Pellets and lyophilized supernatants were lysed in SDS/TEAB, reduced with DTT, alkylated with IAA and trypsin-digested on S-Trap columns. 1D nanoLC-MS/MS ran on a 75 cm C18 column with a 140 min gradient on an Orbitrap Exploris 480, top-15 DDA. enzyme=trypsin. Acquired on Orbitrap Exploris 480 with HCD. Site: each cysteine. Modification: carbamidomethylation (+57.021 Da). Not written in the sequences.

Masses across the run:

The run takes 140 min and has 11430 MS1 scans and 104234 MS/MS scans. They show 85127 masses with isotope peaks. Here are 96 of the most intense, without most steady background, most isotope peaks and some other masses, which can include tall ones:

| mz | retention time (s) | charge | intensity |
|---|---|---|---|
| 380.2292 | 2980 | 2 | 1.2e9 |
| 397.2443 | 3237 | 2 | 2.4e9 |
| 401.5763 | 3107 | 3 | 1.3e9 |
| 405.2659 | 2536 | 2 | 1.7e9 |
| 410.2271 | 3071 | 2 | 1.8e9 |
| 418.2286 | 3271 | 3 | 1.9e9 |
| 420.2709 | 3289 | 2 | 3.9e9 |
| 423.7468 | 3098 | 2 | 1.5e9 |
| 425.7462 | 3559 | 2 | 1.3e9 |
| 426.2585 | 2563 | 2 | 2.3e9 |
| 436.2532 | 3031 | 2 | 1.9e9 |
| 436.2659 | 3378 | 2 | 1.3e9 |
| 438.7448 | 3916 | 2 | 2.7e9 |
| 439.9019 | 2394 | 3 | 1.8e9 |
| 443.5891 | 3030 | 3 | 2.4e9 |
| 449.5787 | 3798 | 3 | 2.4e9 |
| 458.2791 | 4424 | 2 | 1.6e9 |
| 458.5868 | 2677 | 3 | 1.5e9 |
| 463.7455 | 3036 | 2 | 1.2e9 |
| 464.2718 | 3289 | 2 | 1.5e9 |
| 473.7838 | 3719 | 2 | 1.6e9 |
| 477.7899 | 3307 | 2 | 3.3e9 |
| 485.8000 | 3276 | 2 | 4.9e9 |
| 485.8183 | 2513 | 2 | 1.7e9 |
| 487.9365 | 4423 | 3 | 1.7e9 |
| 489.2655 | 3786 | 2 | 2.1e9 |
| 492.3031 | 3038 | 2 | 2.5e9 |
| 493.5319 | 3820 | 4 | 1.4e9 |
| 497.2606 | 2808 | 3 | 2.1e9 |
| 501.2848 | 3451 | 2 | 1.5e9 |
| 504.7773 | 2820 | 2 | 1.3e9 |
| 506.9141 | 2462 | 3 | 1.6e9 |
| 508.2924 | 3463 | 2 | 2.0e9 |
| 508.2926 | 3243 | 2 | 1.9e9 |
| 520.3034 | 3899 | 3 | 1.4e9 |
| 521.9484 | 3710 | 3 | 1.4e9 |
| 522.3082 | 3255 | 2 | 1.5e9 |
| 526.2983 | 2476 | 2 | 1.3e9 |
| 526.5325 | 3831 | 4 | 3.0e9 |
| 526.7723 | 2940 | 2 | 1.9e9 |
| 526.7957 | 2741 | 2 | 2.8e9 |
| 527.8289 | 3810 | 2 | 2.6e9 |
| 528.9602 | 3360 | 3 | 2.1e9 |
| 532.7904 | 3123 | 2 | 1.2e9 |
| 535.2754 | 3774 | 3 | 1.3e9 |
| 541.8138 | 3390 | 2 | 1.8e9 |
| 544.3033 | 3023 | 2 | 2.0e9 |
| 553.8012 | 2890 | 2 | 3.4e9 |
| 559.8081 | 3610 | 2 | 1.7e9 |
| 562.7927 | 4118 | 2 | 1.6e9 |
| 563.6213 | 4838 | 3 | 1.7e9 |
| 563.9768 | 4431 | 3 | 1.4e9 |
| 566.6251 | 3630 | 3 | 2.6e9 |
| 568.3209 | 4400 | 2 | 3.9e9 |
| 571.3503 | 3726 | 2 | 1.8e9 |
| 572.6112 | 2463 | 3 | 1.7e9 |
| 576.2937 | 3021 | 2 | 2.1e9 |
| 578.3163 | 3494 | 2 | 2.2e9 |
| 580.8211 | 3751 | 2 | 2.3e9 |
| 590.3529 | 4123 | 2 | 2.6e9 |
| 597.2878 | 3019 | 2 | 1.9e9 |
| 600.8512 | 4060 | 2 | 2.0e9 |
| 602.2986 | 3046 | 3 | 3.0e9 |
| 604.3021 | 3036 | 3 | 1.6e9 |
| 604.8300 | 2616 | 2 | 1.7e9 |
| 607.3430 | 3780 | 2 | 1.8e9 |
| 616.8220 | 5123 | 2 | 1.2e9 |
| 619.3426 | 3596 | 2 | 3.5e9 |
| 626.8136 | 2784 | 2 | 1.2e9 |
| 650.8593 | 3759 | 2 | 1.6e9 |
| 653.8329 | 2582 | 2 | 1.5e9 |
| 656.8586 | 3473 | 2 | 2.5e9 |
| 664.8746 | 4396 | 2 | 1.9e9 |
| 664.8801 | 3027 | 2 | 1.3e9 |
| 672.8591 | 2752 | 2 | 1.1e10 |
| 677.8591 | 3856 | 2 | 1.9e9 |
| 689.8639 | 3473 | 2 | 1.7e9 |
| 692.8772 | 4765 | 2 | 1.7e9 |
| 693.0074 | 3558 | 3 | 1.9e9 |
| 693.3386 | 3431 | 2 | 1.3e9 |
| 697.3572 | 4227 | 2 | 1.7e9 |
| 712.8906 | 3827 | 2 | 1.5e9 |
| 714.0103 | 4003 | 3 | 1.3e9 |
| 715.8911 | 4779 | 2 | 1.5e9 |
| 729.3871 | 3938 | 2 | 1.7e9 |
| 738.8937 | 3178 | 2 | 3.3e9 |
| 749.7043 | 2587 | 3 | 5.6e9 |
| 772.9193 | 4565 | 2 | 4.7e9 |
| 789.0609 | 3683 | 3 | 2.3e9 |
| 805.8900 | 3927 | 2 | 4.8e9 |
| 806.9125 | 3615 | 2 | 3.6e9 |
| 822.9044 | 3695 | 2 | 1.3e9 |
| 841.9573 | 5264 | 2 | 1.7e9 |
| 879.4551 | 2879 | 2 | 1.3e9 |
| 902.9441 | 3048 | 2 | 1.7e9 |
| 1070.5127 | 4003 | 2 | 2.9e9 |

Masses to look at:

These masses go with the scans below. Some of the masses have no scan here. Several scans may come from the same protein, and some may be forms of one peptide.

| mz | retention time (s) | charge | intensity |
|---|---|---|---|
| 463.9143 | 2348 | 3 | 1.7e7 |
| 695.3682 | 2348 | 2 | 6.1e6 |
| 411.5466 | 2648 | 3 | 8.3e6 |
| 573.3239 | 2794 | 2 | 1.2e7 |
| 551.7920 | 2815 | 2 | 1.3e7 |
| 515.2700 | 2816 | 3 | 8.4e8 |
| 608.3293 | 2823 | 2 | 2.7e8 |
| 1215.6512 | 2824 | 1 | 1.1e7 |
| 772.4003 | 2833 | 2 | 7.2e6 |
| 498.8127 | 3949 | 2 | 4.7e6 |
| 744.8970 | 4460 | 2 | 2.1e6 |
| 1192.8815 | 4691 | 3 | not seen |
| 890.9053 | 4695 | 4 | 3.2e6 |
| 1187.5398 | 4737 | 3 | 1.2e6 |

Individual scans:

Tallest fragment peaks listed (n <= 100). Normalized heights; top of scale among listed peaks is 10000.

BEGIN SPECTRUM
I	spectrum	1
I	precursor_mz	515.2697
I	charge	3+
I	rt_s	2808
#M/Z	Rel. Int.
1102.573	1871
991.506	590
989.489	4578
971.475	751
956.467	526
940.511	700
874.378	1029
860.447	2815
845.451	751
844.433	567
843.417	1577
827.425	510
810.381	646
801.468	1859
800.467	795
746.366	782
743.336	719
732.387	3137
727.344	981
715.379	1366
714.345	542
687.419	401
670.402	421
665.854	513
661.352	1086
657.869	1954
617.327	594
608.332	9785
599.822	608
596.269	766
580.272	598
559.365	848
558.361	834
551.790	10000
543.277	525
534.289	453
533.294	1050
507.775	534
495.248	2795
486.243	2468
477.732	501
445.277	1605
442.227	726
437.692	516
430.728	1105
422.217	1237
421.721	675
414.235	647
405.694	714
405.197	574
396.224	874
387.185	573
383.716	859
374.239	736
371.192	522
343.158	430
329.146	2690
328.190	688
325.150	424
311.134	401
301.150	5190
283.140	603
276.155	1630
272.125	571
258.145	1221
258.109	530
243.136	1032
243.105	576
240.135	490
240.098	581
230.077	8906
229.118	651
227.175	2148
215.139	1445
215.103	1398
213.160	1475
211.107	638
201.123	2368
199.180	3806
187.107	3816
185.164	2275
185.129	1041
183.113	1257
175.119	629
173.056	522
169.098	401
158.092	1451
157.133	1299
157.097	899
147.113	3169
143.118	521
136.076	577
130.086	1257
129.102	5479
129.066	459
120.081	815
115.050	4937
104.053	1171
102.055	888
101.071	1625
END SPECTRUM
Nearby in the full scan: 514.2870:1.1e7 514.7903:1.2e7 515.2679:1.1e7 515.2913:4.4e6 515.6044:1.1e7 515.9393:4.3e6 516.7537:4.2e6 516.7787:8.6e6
ID: GGDVILEQAQKEEK
Confidence in the match: 99%
Peak labels:
147.113 → y1
276.155 → y2
405.197 → y3
533.294 → y4
661.352 → y5
732.387 → y6
860.447 → y7
430.728 → y7++
989.489 → y8
495.248 → y8++
1102.573 → y9
551.790 → y9++
608.332 → y10++
657.869 → y11++
715.379 → y12++
115.050 → b2
230.077 → b3
329.146 → b4
442.227 → b5
129.102 → y1-H2O
130.086 → y1-NH3
258.145 → y2-H2O
387.185 → y3-H2O
843.417 → y7-NH3
421.721 → y7-H2O++
422.217 → y7-NH3++
971.475 → y8-H2O
486.243 → y8-H2O++
543.277 → y9-NH3++
599.822 → y10-NH3++
311.134 → b4-H2O
301.150 → a4
414.235 → a5
173.056 → GD internal
185.164 → VI-CO internal
187.107 → DV-CO internal
199.180 → IL-CO internal
213.160 → VI internal
215.103 → DV internal
215.139 → LE-CO internal
227.175 → IL internal
240.098 → EQ-H2O internal
243.136 → LE internal
258.109 → EQ internal
272.125 → GDV internal
371.192 → LEQ internal
101.071 → imm(Q)
102.055 → imm(E)

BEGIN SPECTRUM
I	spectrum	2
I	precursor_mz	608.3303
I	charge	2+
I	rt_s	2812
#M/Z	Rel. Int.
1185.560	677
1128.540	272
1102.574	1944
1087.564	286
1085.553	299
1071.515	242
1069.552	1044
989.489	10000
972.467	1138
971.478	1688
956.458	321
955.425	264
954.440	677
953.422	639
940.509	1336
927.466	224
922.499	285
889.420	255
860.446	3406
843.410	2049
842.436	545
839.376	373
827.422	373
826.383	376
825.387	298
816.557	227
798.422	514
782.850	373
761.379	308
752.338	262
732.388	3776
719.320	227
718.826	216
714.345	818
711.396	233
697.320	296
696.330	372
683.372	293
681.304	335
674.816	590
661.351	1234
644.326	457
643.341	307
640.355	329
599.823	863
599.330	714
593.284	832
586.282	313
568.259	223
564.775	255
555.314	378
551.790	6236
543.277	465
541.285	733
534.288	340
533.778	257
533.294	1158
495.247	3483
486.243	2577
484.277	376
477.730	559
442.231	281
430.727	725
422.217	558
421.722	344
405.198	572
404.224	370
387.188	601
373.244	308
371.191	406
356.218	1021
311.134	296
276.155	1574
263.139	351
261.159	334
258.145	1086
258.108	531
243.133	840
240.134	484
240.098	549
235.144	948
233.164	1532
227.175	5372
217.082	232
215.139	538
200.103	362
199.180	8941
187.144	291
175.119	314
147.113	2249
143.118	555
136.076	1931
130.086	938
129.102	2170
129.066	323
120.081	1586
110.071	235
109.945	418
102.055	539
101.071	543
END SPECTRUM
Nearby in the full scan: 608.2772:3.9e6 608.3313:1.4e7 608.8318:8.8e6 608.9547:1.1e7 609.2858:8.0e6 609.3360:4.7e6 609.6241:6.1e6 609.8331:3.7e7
Compared with scan 1, the neutral mass is about 328.14 Da lighter. Recurring here: scan 1's y5, y6, y7, y7++, y8, y8++, y9 and y9++.
ID: ILEQAQKEEK
Confidence in the match: 99%
Peak labels:
147.113 → y1
276.155 → y2
405.198 → y3
533.294 → y4
661.351 → y5
732.388 → y6
860.446 → y7
430.727 → y7++
989.489 → y8
495.247 → y8++
1102.574 → y9
551.790 → y9++
227.175 → b2
356.218 → b3
484.277 → b4
555.314 → b5
683.372 → b6
940.509 → b8
1069.552 → b9
129.102 → y1-H2O
130.086 → y1-NH3
258.145 → y2-H2O
387.188 → y3-H2O
643.341 → y5-H2O
644.326 → y5-NH3
842.436 → y7-H2O
421.722 → y7-H2O++
422.217 → y7-NH3++
971.478 → y8-H2O
972.467 → y8-NH3
486.243 → y8-H2O++
1085.553 → y9-NH3
543.277 → y9-NH3++
922.499 → b8-H2O
199.180 → a2
599.330 → parent-H2O++
599.823 → parent-NH3++
200.103 → QA internal
215.139 → LE-CO internal
240.098 → EQ-H2O internal
243.133 → LE internal
258.108 → EQ internal
371.191 → LEQ internal
442.231 → LEQA internal
101.071 → imm(Q)
102.055 → imm(E)

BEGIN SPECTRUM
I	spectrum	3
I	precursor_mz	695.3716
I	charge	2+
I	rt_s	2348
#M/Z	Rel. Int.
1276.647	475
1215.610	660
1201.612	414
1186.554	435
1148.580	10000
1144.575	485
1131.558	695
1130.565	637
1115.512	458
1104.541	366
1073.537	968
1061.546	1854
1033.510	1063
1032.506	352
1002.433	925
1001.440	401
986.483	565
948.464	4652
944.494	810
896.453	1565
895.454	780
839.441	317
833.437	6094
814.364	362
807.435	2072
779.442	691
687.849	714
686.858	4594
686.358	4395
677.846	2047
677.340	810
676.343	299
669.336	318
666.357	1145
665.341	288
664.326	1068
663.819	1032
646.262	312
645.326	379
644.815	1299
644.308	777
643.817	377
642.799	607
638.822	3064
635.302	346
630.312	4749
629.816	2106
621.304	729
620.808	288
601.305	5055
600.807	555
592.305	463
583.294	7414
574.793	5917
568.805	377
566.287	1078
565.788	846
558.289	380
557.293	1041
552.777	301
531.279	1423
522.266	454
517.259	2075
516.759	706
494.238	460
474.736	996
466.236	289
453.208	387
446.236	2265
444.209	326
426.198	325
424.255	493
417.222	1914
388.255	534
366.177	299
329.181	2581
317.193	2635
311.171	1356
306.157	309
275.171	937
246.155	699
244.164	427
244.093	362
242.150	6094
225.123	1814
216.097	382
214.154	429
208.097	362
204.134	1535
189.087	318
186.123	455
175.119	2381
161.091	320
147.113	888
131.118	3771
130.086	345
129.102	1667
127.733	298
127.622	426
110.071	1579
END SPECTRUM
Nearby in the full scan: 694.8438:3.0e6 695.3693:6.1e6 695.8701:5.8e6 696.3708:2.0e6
ID: IQSLDHIHEAAR
Confidence in the match: 90%
Peak labels:
175.119 → y1
246.155 → y2
317.193 → y3
446.236 → y4
583.294 → y5
833.437 → y7
417.222 → y7++
948.464 → y8
474.736 → y8++
1061.546 → y9
531.279 → y9++
1148.580 → y10
574.793 → y10++
1276.647 → y11
638.822 → y11++
242.150 → b2
329.181 → b3
557.293 → b5
807.435 → b7
944.494 → b8
1073.537 → b9
1144.575 → b10
1215.610 → b11
1130.565 → y10-H2O
1131.558 → y10-NH3
565.788 → y10-H2O++
629.816 → y11-H2O++
630.312 → y11-NH3++
225.123 → b2-NH3
311.171 → b3-H2O
424.255 → b4-H2O
676.343 → b6-H2O
214.154 → a2
779.442 → a7
686.358 → parent-H2O++
686.858 → parent-NH3++
216.097 → QS internal
366.177 → LDH internal
444.209 → QSLD internal
453.208 → SLDH internal
110.071 → imm(H)
566.287 → y10-H2O++ 13C
Likely co-fragmented peptide: TSPAHGTAYDIAGK [z=2] - y1 147.113, b2 189.087, y2 204.134, y3 275.171, y4 388.255, b5 494.238, y9 895.454, y10 1032.506

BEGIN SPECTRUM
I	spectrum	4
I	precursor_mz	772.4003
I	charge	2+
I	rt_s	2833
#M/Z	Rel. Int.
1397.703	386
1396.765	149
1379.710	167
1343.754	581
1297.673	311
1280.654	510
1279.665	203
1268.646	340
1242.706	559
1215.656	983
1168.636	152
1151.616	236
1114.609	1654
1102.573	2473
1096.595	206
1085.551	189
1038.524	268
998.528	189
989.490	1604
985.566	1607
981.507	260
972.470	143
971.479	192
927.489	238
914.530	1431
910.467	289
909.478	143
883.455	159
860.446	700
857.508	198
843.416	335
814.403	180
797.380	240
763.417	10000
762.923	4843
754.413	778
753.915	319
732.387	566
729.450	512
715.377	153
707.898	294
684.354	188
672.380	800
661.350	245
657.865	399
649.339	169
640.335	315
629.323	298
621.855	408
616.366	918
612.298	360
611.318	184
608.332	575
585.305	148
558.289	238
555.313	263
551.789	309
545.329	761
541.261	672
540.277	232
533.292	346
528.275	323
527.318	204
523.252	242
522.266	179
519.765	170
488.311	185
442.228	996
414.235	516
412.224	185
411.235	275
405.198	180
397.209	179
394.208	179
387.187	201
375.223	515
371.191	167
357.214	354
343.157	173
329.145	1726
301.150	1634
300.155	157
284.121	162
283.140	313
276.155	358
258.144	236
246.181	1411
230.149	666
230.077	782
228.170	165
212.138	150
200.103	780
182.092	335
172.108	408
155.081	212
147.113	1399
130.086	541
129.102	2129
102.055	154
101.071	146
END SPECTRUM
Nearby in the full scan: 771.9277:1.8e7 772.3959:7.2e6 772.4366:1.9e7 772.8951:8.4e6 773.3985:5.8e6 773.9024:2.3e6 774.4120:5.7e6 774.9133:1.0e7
The same neutral mass as scan 1, in a different charge state and at about the same time. Recurring here: scan 1's y6, y7, y8, y9, y9++, y10++, y11++ and y12++.
ID: GGDVILEQAQKEEK
Confidence in the match: 99%
Peak labels:
147.113 → y1
276.155 → y2
405.198 → y3
533.292 → y4
661.350 → y5
732.387 → y6
860.446 → y7
989.490 → y8
1102.573 → y9
551.789 → y9++
1215.656 → y10
608.332 → y10++
657.865 → y11++
715.377 → y12++
230.077 → b3
329.145 → b4
442.228 → b5
555.313 → b6
684.354 → b7
883.455 → b9
1268.646 → b12
129.102 → y1-H2O
130.086 → y1-NH3
258.144 → y2-H2O
387.187 → y3-H2O
843.416 → y7-NH3
971.479 → y8-H2O
972.470 → y8-NH3
1085.551 → y9-NH3
301.150 → a4
414.235 → a5
527.318 → a6
371.191 → LEQ internal
101.071 → imm(Q)
102.055 → imm(E)

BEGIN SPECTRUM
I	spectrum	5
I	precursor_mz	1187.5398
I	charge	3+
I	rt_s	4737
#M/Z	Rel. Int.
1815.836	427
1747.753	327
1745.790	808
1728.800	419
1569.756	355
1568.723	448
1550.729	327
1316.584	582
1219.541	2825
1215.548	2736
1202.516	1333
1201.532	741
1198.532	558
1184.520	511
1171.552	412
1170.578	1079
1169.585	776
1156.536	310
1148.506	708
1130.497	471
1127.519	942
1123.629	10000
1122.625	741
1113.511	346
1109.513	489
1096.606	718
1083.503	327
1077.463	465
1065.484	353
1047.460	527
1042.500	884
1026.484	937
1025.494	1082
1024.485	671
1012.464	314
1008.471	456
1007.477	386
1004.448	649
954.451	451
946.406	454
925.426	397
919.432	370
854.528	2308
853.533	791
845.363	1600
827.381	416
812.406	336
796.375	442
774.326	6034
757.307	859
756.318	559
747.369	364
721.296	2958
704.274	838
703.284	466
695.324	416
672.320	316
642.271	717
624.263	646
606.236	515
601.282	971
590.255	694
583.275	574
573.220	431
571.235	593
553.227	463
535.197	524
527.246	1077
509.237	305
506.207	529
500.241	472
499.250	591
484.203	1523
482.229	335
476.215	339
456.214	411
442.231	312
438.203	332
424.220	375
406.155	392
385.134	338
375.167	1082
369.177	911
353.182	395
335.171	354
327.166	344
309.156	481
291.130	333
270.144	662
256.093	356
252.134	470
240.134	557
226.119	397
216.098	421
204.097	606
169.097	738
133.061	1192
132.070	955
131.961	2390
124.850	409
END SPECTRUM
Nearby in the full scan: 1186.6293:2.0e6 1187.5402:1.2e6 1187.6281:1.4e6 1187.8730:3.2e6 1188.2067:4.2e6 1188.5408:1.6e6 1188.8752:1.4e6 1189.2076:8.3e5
ID: TNPYNMPTGTAAPQTEAPATTETPATTAPAAEDSAN
Confidence in the match: 99%
Peak labels:
133.061 → y1
204.097 → y2
291.130 → y3
406.155 → y4
535.197 → y5
606.236 → y6
774.326 → y8
845.363 → y9
946.406 → y10
1047.460 → y11
1215.548 → y13
1815.836 → y19
216.098 → b2
476.215 → b4
590.255 → b5
721.296 → b6
1077.463 → b10
1148.506 → b11
1219.541 → b12
1316.584 → b13
1745.790 → b17
756.318 → y8-H2O
757.307 → y8-NH3
1198.532 → y13-NH3
703.284 → b6-H2O
704.274 → b6-NH3
1130.497 → b11-H2O
1201.532 → b12-H2O
1202.516 → b12-NH3
240.134 → AAP internal
252.134 → PAT-H2O internal
270.144 → PAT internal
309.156 → PQT-H2O internal
327.166 → PQT internal
369.177 → EAPA internal
375.167 → NPY internal
442.231 → PATTA internal
484.203 → PAAED internal
499.250 → PTGTAA internal
506.207 → PYNM internal
527.246 → PQTEA internal
571.235 → PAAEDS internal
601.282 → PATTET internal

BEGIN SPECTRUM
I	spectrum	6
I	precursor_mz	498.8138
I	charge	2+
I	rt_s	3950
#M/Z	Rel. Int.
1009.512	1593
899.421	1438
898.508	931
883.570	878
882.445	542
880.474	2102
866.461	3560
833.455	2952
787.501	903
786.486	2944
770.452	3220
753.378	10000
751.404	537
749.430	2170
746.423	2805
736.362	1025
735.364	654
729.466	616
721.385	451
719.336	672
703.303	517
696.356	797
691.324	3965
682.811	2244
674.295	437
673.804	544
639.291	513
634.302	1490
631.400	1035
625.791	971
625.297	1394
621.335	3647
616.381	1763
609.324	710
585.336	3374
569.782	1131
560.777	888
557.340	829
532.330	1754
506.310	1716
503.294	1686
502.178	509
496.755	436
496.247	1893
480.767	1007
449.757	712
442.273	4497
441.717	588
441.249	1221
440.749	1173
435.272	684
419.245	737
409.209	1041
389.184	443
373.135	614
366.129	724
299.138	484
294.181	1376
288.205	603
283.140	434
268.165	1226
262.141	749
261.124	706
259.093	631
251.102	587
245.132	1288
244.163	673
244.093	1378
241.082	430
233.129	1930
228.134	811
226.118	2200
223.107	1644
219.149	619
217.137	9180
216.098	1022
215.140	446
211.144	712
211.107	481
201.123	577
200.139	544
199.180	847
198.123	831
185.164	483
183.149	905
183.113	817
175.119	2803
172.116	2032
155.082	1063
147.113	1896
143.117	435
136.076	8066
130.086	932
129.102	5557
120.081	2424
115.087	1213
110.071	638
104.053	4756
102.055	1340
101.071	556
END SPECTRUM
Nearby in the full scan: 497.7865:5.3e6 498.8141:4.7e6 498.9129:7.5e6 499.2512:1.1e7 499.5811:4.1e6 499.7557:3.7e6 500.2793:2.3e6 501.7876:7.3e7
ID: LPGLITVQR
Confidence in the match: 90%
Peak labels:
175.119 → y1
503.294 → y4
616.381 → y5
729.466 → y6
786.486 → y7
442.273 → y8++
211.144 → b2
268.165 → b3
183.149 → a2
101.071 → imm(Q)
Likely co-fragmented peptide: INEEEMKDAFLR [z=3] - b2 228.134, y2 288.205, y3 435.272, y4 506.310, y5 621.335, y6 749.430, y7 880.474, y8 1009.512

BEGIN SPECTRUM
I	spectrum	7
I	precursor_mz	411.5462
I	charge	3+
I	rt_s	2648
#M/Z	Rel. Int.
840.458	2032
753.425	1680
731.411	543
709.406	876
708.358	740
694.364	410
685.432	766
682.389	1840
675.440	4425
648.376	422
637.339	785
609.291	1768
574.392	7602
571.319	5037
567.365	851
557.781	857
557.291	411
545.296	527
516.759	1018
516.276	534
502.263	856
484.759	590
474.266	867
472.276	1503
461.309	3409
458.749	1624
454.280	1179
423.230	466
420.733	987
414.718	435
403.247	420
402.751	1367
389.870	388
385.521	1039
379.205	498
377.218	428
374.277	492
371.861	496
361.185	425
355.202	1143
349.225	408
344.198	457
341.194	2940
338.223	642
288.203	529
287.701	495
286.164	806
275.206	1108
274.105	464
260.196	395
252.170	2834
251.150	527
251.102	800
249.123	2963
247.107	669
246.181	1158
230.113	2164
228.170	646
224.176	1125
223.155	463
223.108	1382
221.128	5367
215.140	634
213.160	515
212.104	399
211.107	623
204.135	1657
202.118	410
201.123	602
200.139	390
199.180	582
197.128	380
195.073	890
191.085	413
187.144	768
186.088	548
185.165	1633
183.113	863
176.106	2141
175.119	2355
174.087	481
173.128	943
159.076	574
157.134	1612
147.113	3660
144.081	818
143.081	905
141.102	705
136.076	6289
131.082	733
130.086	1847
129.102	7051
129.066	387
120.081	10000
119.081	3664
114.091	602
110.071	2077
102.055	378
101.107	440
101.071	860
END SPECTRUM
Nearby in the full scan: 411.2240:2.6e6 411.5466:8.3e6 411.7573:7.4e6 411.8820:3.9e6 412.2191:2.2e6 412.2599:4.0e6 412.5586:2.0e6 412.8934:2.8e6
ID: TQYSADLIHGK
Confidence in the match: 99%
Peak labels:
147.113 → y1
204.135 → y2
341.194 → y3
454.280 → y4
567.365 → y5
682.389 → y6
753.425 → y7
377.218 → y7++
840.458 → y8
420.733 → y8++
502.263 → y9++
230.113 → b2
129.102 → y1-H2O
130.086 → y1-NH3
557.291 → y10-H2O++
557.781 → y10-NH3++
212.104 → b2-H2O
202.118 → a2
274.105 → SAD internal
101.071 → imm(Q)
101.107 → imm(K)
110.071 → imm(H)
136.076 → imm(Y)

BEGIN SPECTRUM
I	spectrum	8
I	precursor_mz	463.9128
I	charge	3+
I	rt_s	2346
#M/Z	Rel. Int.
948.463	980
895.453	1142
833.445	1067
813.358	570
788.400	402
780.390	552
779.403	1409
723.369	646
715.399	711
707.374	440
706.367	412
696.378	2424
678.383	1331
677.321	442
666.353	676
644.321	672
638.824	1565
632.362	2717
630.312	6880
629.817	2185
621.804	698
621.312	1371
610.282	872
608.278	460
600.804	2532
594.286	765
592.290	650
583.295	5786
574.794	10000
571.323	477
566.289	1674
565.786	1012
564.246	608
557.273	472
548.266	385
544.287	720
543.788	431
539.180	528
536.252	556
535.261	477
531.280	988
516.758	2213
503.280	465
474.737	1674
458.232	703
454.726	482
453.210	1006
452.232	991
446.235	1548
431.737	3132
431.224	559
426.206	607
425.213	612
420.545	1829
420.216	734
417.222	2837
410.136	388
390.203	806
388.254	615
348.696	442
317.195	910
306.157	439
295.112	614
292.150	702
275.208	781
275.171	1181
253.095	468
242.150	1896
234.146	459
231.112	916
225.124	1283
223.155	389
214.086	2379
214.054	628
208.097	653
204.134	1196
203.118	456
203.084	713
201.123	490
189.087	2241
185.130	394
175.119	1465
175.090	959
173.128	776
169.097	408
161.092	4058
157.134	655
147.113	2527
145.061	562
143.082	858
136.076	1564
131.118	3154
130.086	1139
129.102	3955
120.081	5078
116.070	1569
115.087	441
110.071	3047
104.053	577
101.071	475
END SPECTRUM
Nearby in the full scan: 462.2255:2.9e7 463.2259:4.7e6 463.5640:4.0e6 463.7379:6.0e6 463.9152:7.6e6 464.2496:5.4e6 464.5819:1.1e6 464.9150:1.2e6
Same neutral mass as scan 3, at another charge and at about the same time. Shared peaks include scan 3's y5, y7, y7++, y8, y8++, y9++, y10++ and y11++.
ID: IQSLDHIHEAAR
Confidence in the match: 99%
Peak labels:
175.119 → y1
317.195 → y3
446.235 → y4
583.295 → y5
292.150 → y5++
696.378 → y6
348.696 → y6++
833.445 → y7
417.222 → y7++
948.463 → y8
474.737 → y8++
531.280 → y9++
574.794 → y10++
638.824 → y11++
242.150 → b2
565.786 → y10-H2O++
629.817 → y11-H2O++
630.312 → y11-NH3++
225.124 → b2-NH3
677.321 → b6-NH3
458.232 → parent-NH3+++
453.210 → SLDH internal
101.071 → imm(Q)
110.071 → imm(H)

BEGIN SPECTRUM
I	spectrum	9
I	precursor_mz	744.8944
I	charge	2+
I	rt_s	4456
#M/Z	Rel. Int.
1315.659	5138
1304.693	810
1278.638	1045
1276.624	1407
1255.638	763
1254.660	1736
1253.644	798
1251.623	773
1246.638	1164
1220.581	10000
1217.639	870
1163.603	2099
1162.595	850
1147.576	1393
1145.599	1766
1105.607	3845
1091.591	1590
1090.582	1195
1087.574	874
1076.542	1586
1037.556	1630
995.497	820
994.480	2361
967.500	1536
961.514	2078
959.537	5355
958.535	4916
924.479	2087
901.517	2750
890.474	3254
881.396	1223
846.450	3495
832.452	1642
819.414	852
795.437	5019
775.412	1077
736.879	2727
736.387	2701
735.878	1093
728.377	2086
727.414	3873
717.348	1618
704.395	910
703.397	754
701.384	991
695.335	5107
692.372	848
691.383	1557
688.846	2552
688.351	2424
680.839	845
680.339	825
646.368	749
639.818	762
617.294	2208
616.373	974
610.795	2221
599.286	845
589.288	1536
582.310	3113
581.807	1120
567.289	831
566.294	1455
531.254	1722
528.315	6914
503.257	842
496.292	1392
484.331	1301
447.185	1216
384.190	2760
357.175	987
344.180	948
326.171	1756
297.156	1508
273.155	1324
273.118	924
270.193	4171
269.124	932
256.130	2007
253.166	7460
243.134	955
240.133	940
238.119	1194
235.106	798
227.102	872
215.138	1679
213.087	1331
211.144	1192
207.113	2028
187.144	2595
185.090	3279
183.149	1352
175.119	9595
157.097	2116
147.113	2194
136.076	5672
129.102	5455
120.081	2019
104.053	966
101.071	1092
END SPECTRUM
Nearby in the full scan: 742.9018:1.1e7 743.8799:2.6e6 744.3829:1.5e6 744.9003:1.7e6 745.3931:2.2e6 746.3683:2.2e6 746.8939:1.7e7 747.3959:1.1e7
ID: SPAQFGPLYPGNIK
Confidence in the match: 99%
Peak labels:
147.113 → y1
528.315 → y5
691.383 → y6
901.517 → y8
958.535 → y9
1105.607 → y10
1304.693 → y12
701.384 → y13++
185.090 → b2
256.130 → b3
384.190 → b4
531.254 → b5
129.102 → y1-H2O
238.119 → b3-H2O
157.097 → a2
735.878 → parent-H2O++
736.387 → parent-NH3++
269.124 → PGN internal
297.156 → PAQ internal
101.071 → imm(Q)
120.081 → imm(F)
136.076 → imm(Y)
959.537 → y9 13C

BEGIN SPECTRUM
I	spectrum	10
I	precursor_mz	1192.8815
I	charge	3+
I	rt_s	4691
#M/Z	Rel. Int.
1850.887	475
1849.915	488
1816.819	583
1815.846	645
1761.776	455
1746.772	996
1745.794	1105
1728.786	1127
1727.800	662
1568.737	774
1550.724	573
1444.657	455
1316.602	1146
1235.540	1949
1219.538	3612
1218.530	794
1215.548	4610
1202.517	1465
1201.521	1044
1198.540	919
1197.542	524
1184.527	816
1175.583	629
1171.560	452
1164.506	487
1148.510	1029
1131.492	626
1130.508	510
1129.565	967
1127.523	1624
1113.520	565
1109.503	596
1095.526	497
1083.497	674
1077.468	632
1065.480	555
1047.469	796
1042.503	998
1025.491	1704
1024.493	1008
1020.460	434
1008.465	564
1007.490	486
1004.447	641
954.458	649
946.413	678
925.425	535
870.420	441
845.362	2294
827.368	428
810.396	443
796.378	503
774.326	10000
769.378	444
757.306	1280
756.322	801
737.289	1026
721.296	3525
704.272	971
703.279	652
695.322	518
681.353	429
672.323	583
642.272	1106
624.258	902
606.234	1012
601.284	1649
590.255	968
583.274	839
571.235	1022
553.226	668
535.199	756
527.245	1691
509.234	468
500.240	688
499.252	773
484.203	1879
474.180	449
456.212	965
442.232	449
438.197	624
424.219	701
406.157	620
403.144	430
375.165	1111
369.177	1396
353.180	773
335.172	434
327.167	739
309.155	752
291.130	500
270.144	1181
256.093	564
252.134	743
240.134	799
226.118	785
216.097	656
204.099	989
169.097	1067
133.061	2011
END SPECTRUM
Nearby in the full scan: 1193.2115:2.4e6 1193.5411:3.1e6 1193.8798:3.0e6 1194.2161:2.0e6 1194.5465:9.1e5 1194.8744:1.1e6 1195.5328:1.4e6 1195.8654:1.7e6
Relative to scan 5, this peptide measures about 16.03 Da heavier. Recurring here: scan 5's y4, y5, y6, y8, y9, y10, y11 and y13.
ID: TNPYNMPTGTAAPQTEAP[Oxidation]ATTETPATTAPAAEDSAN
Confidence in the match: 50%
Lower-ranked matches: TNPYNMPTGTAAP[Oxidation]QTEAPATTETPATTAPAAEDSAN (35%)
Positional isomers that this scan does not fully resolve.
Peak labels (first sequence):
133.061 → y1
204.099 → y2
291.130 → y3
406.157 → y4
535.199 → y5
606.234 → y6
774.326 → y8
845.362 → y9
946.413 → y10
1047.469 → y11
1215.548 → y13
216.097 → b2
590.255 → b5
721.296 → b6
1077.468 → b10
1148.510 → b11
1219.538 → b12
1316.602 → b13
1444.657 → b14
1745.794 → b17
756.322 → y8-H2O
757.306 → y8-NH3
1197.542 → y13-H2O
703.279 → b6-H2O
704.272 → b6-NH3
1131.492 → b11-NH3
1201.521 → b12-H2O
1202.517 → b12-NH3
169.097 → AP internal
226.118 → PQ internal
240.134 → AAP internal
252.134 → TPA-H2O internal
270.144 → TPA internal
309.155 → PQT-H2O internal
327.167 → PQT internal
369.177 → PAAE internal
375.165 → NPY internal
403.144 → AEDS internal
442.232 → PATTA internal
456.212 → PQTE internal
484.203 → PAAED internal
499.252 → PTGTAA internal
527.245 → PQTEA internal
571.235 → PAAEDS internal

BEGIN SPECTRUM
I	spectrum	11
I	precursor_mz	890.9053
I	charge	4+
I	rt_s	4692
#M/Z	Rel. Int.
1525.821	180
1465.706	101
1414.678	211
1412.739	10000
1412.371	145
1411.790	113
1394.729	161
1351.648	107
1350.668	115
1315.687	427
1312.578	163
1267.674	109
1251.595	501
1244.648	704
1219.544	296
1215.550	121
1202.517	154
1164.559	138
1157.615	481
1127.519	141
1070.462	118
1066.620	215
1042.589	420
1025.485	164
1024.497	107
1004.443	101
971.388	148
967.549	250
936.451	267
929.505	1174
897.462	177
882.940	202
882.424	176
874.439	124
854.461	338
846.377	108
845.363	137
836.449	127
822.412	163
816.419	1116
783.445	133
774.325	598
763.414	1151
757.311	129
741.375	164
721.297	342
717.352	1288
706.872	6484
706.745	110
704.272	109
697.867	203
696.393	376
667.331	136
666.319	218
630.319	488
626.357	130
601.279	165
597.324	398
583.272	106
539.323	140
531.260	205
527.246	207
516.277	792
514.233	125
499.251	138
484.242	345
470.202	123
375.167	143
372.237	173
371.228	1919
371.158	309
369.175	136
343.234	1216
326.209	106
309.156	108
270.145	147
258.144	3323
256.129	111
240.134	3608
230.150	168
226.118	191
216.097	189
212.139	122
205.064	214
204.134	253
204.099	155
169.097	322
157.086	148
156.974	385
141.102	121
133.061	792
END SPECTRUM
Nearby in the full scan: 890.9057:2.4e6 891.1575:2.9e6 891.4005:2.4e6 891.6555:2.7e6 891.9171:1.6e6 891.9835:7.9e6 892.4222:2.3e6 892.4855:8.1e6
Same neutral mass as scan 5, in a different charge state. Shared peaks include that scan's b2, b6, b12, y1, y2, y8, y9 and y13.
ID: TNPYNMPTGTAAPQTEAPATTETPATTAPAAEDSAN
Confidence in the match: 60%
Peak labels:
133.061 → y1
204.099 → y2
774.325 → y8
845.363 → y9
1215.550 → y13
216.097 → b2
721.297 → b6
1219.544 → b12
704.272 → b6-NH3
1202.517 → b12-NH3
Likely co-fragmented peptide: GM[Oxidation]LNVSDLNGVNTFER [z=2] - b2 205.064, b5 531.260, y5 666.319, y7 822.412, y8 936.451, y10 1164.559, y11 1251.595, y12 1350.668

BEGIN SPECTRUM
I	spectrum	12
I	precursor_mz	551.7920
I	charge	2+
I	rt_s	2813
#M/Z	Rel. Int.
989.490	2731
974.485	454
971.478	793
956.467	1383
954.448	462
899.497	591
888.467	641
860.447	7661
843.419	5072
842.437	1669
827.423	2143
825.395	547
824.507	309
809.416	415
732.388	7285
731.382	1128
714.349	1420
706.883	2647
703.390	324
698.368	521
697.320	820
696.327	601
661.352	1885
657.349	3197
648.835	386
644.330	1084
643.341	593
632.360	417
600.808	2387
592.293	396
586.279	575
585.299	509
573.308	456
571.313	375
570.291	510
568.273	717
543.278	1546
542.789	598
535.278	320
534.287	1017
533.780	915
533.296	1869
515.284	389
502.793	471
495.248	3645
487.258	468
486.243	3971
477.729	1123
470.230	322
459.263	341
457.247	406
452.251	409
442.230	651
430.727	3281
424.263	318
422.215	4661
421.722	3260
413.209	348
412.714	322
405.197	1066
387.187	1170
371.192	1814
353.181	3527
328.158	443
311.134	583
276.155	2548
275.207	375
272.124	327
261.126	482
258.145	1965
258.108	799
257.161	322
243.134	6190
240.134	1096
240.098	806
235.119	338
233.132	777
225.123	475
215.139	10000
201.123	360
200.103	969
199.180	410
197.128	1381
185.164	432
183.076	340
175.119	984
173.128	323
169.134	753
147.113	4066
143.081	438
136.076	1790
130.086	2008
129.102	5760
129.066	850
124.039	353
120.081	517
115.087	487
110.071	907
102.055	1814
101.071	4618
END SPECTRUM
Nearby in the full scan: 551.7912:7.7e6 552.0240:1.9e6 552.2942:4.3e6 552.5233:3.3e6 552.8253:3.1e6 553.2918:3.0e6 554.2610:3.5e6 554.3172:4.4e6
Compared with scan 2, this peptide measures about 113.08 Da lighter. Recurring here: scan 2's y3, y4, y5, y6, y7, y7++, y8 and y8++. Moved by the same mass: that scan's b3 to 243.134 (b2 here), b4 to 371.192 (b3 here), b5 to 442.230 (b4 here), b6 to 570.291 (b5 here), b8 to 827.423 (b7 here).
ID: LEQAQKEEK
Confidence in the match: 99%
Peak labels:
147.113 → y1
276.155 → y2
405.197 → y3
533.296 → y4
661.352 → y5
732.388 → y6
860.447 → y7
430.727 → y7++
989.490 → y8
495.248 → y8++
243.134 → b2
371.192 → b3
442.230 → b4
570.291 → b5
827.423 → b7
956.467 → b8
129.102 → y1-H2O
130.086 → y1-NH3
258.145 → y2-H2O
387.187 → y3-H2O
515.284 → y4-H2O
643.341 → y5-H2O
644.330 → y5-NH3
842.437 → y7-H2O
843.419 → y7-NH3
421.722 → y7-H2O++
422.215 → y7-NH3++
971.478 → y8-H2O
486.243 → y8-H2O++
225.123 → b2-H2O
353.181 → b3-H2O
809.416 → b7-H2O
215.139 → a2
542.789 → parent-H2O++
543.278 → parent-NH3++
200.103 → QA internal
240.098 → EQ-H2O internal
257.161 → QK internal
258.108 → EQ internal
101.071 → imm(Q)
102.055 → imm(E)

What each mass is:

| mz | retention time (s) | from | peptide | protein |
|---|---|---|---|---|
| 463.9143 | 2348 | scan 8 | IQSLDHIHEAAR | tRNA threonylcarbamoyladenosine biosynthesis protein TsaE (A0A412P8K7) |
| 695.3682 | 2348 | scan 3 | IQSLDHIHEAAR | tRNA threonylcarbamoyladenosine biosynthesis protein TsaE (A0A412P8K7) |
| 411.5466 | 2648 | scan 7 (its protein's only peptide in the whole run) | TQYSADLIHGK | Arylsulfatase (A0A415MXQ3) (rests on one peptide) |
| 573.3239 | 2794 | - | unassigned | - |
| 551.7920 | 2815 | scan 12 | LEQAQKEEK | Protein-export membrane protein SecG (A0A414LHT4) |
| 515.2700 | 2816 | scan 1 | GGDVILEQAQKEEK | Protein-export membrane protein SecG (A0A414LHT4) |
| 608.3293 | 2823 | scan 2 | ILEQAQKEEK | Protein-export membrane protein SecG (A0A414LHT4) |
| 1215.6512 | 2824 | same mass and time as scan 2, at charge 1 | ILEQAQKEEK | Protein-export membrane protein SecG (A0A414LHT4) |
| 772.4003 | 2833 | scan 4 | GGDVILEQAQKEEK | Protein-export membrane protein SecG (A0A414LHT4) |
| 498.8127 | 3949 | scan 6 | LPGLITVQR | TonB-dependent receptor (A0AAQ0LKB6) |
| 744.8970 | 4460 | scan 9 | SPAQFGPLYPGNIK | TonB-dependent receptor (A0AAQ0LKB6) |
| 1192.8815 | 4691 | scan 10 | TNPYNMPTGTAAPQTEAP[Oxidation]ATTETPATTAPAAEDSAN (site uncertain) | Protein-export membrane protein SecG (A0A414LHT4) |
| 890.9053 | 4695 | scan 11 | TNPYNMPTGTAAPQTEAPATTETPATTAPAAEDSAN (uncertain) | Protein-export membrane protein SecG (A0A414LHT4), if the peptide is right |
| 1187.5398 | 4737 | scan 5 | TNPYNMPTGTAAPQTEAPATTETPATTAPAAEDSAN | Protein-export membrane protein SecG (A0A414LHT4) |

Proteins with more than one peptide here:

- Scans 1, 2, 4, 5, 10 and 12: 4 peptides of Protein-export membrane protein SecG (DW712_02755, A0A414LHT4, Bacteroides intestinalis). These scans cover residues 79-128 of its 128 residues. Scan 11 may belong here too.
- Scans 6 and 9: 2 peptides of TonB-dependent receptor (DWX27_18335, A0AAQ0LKB6, Bacteroides intestinalis). These scans cover residues 157-165 and 822-835 of its 1015 residues.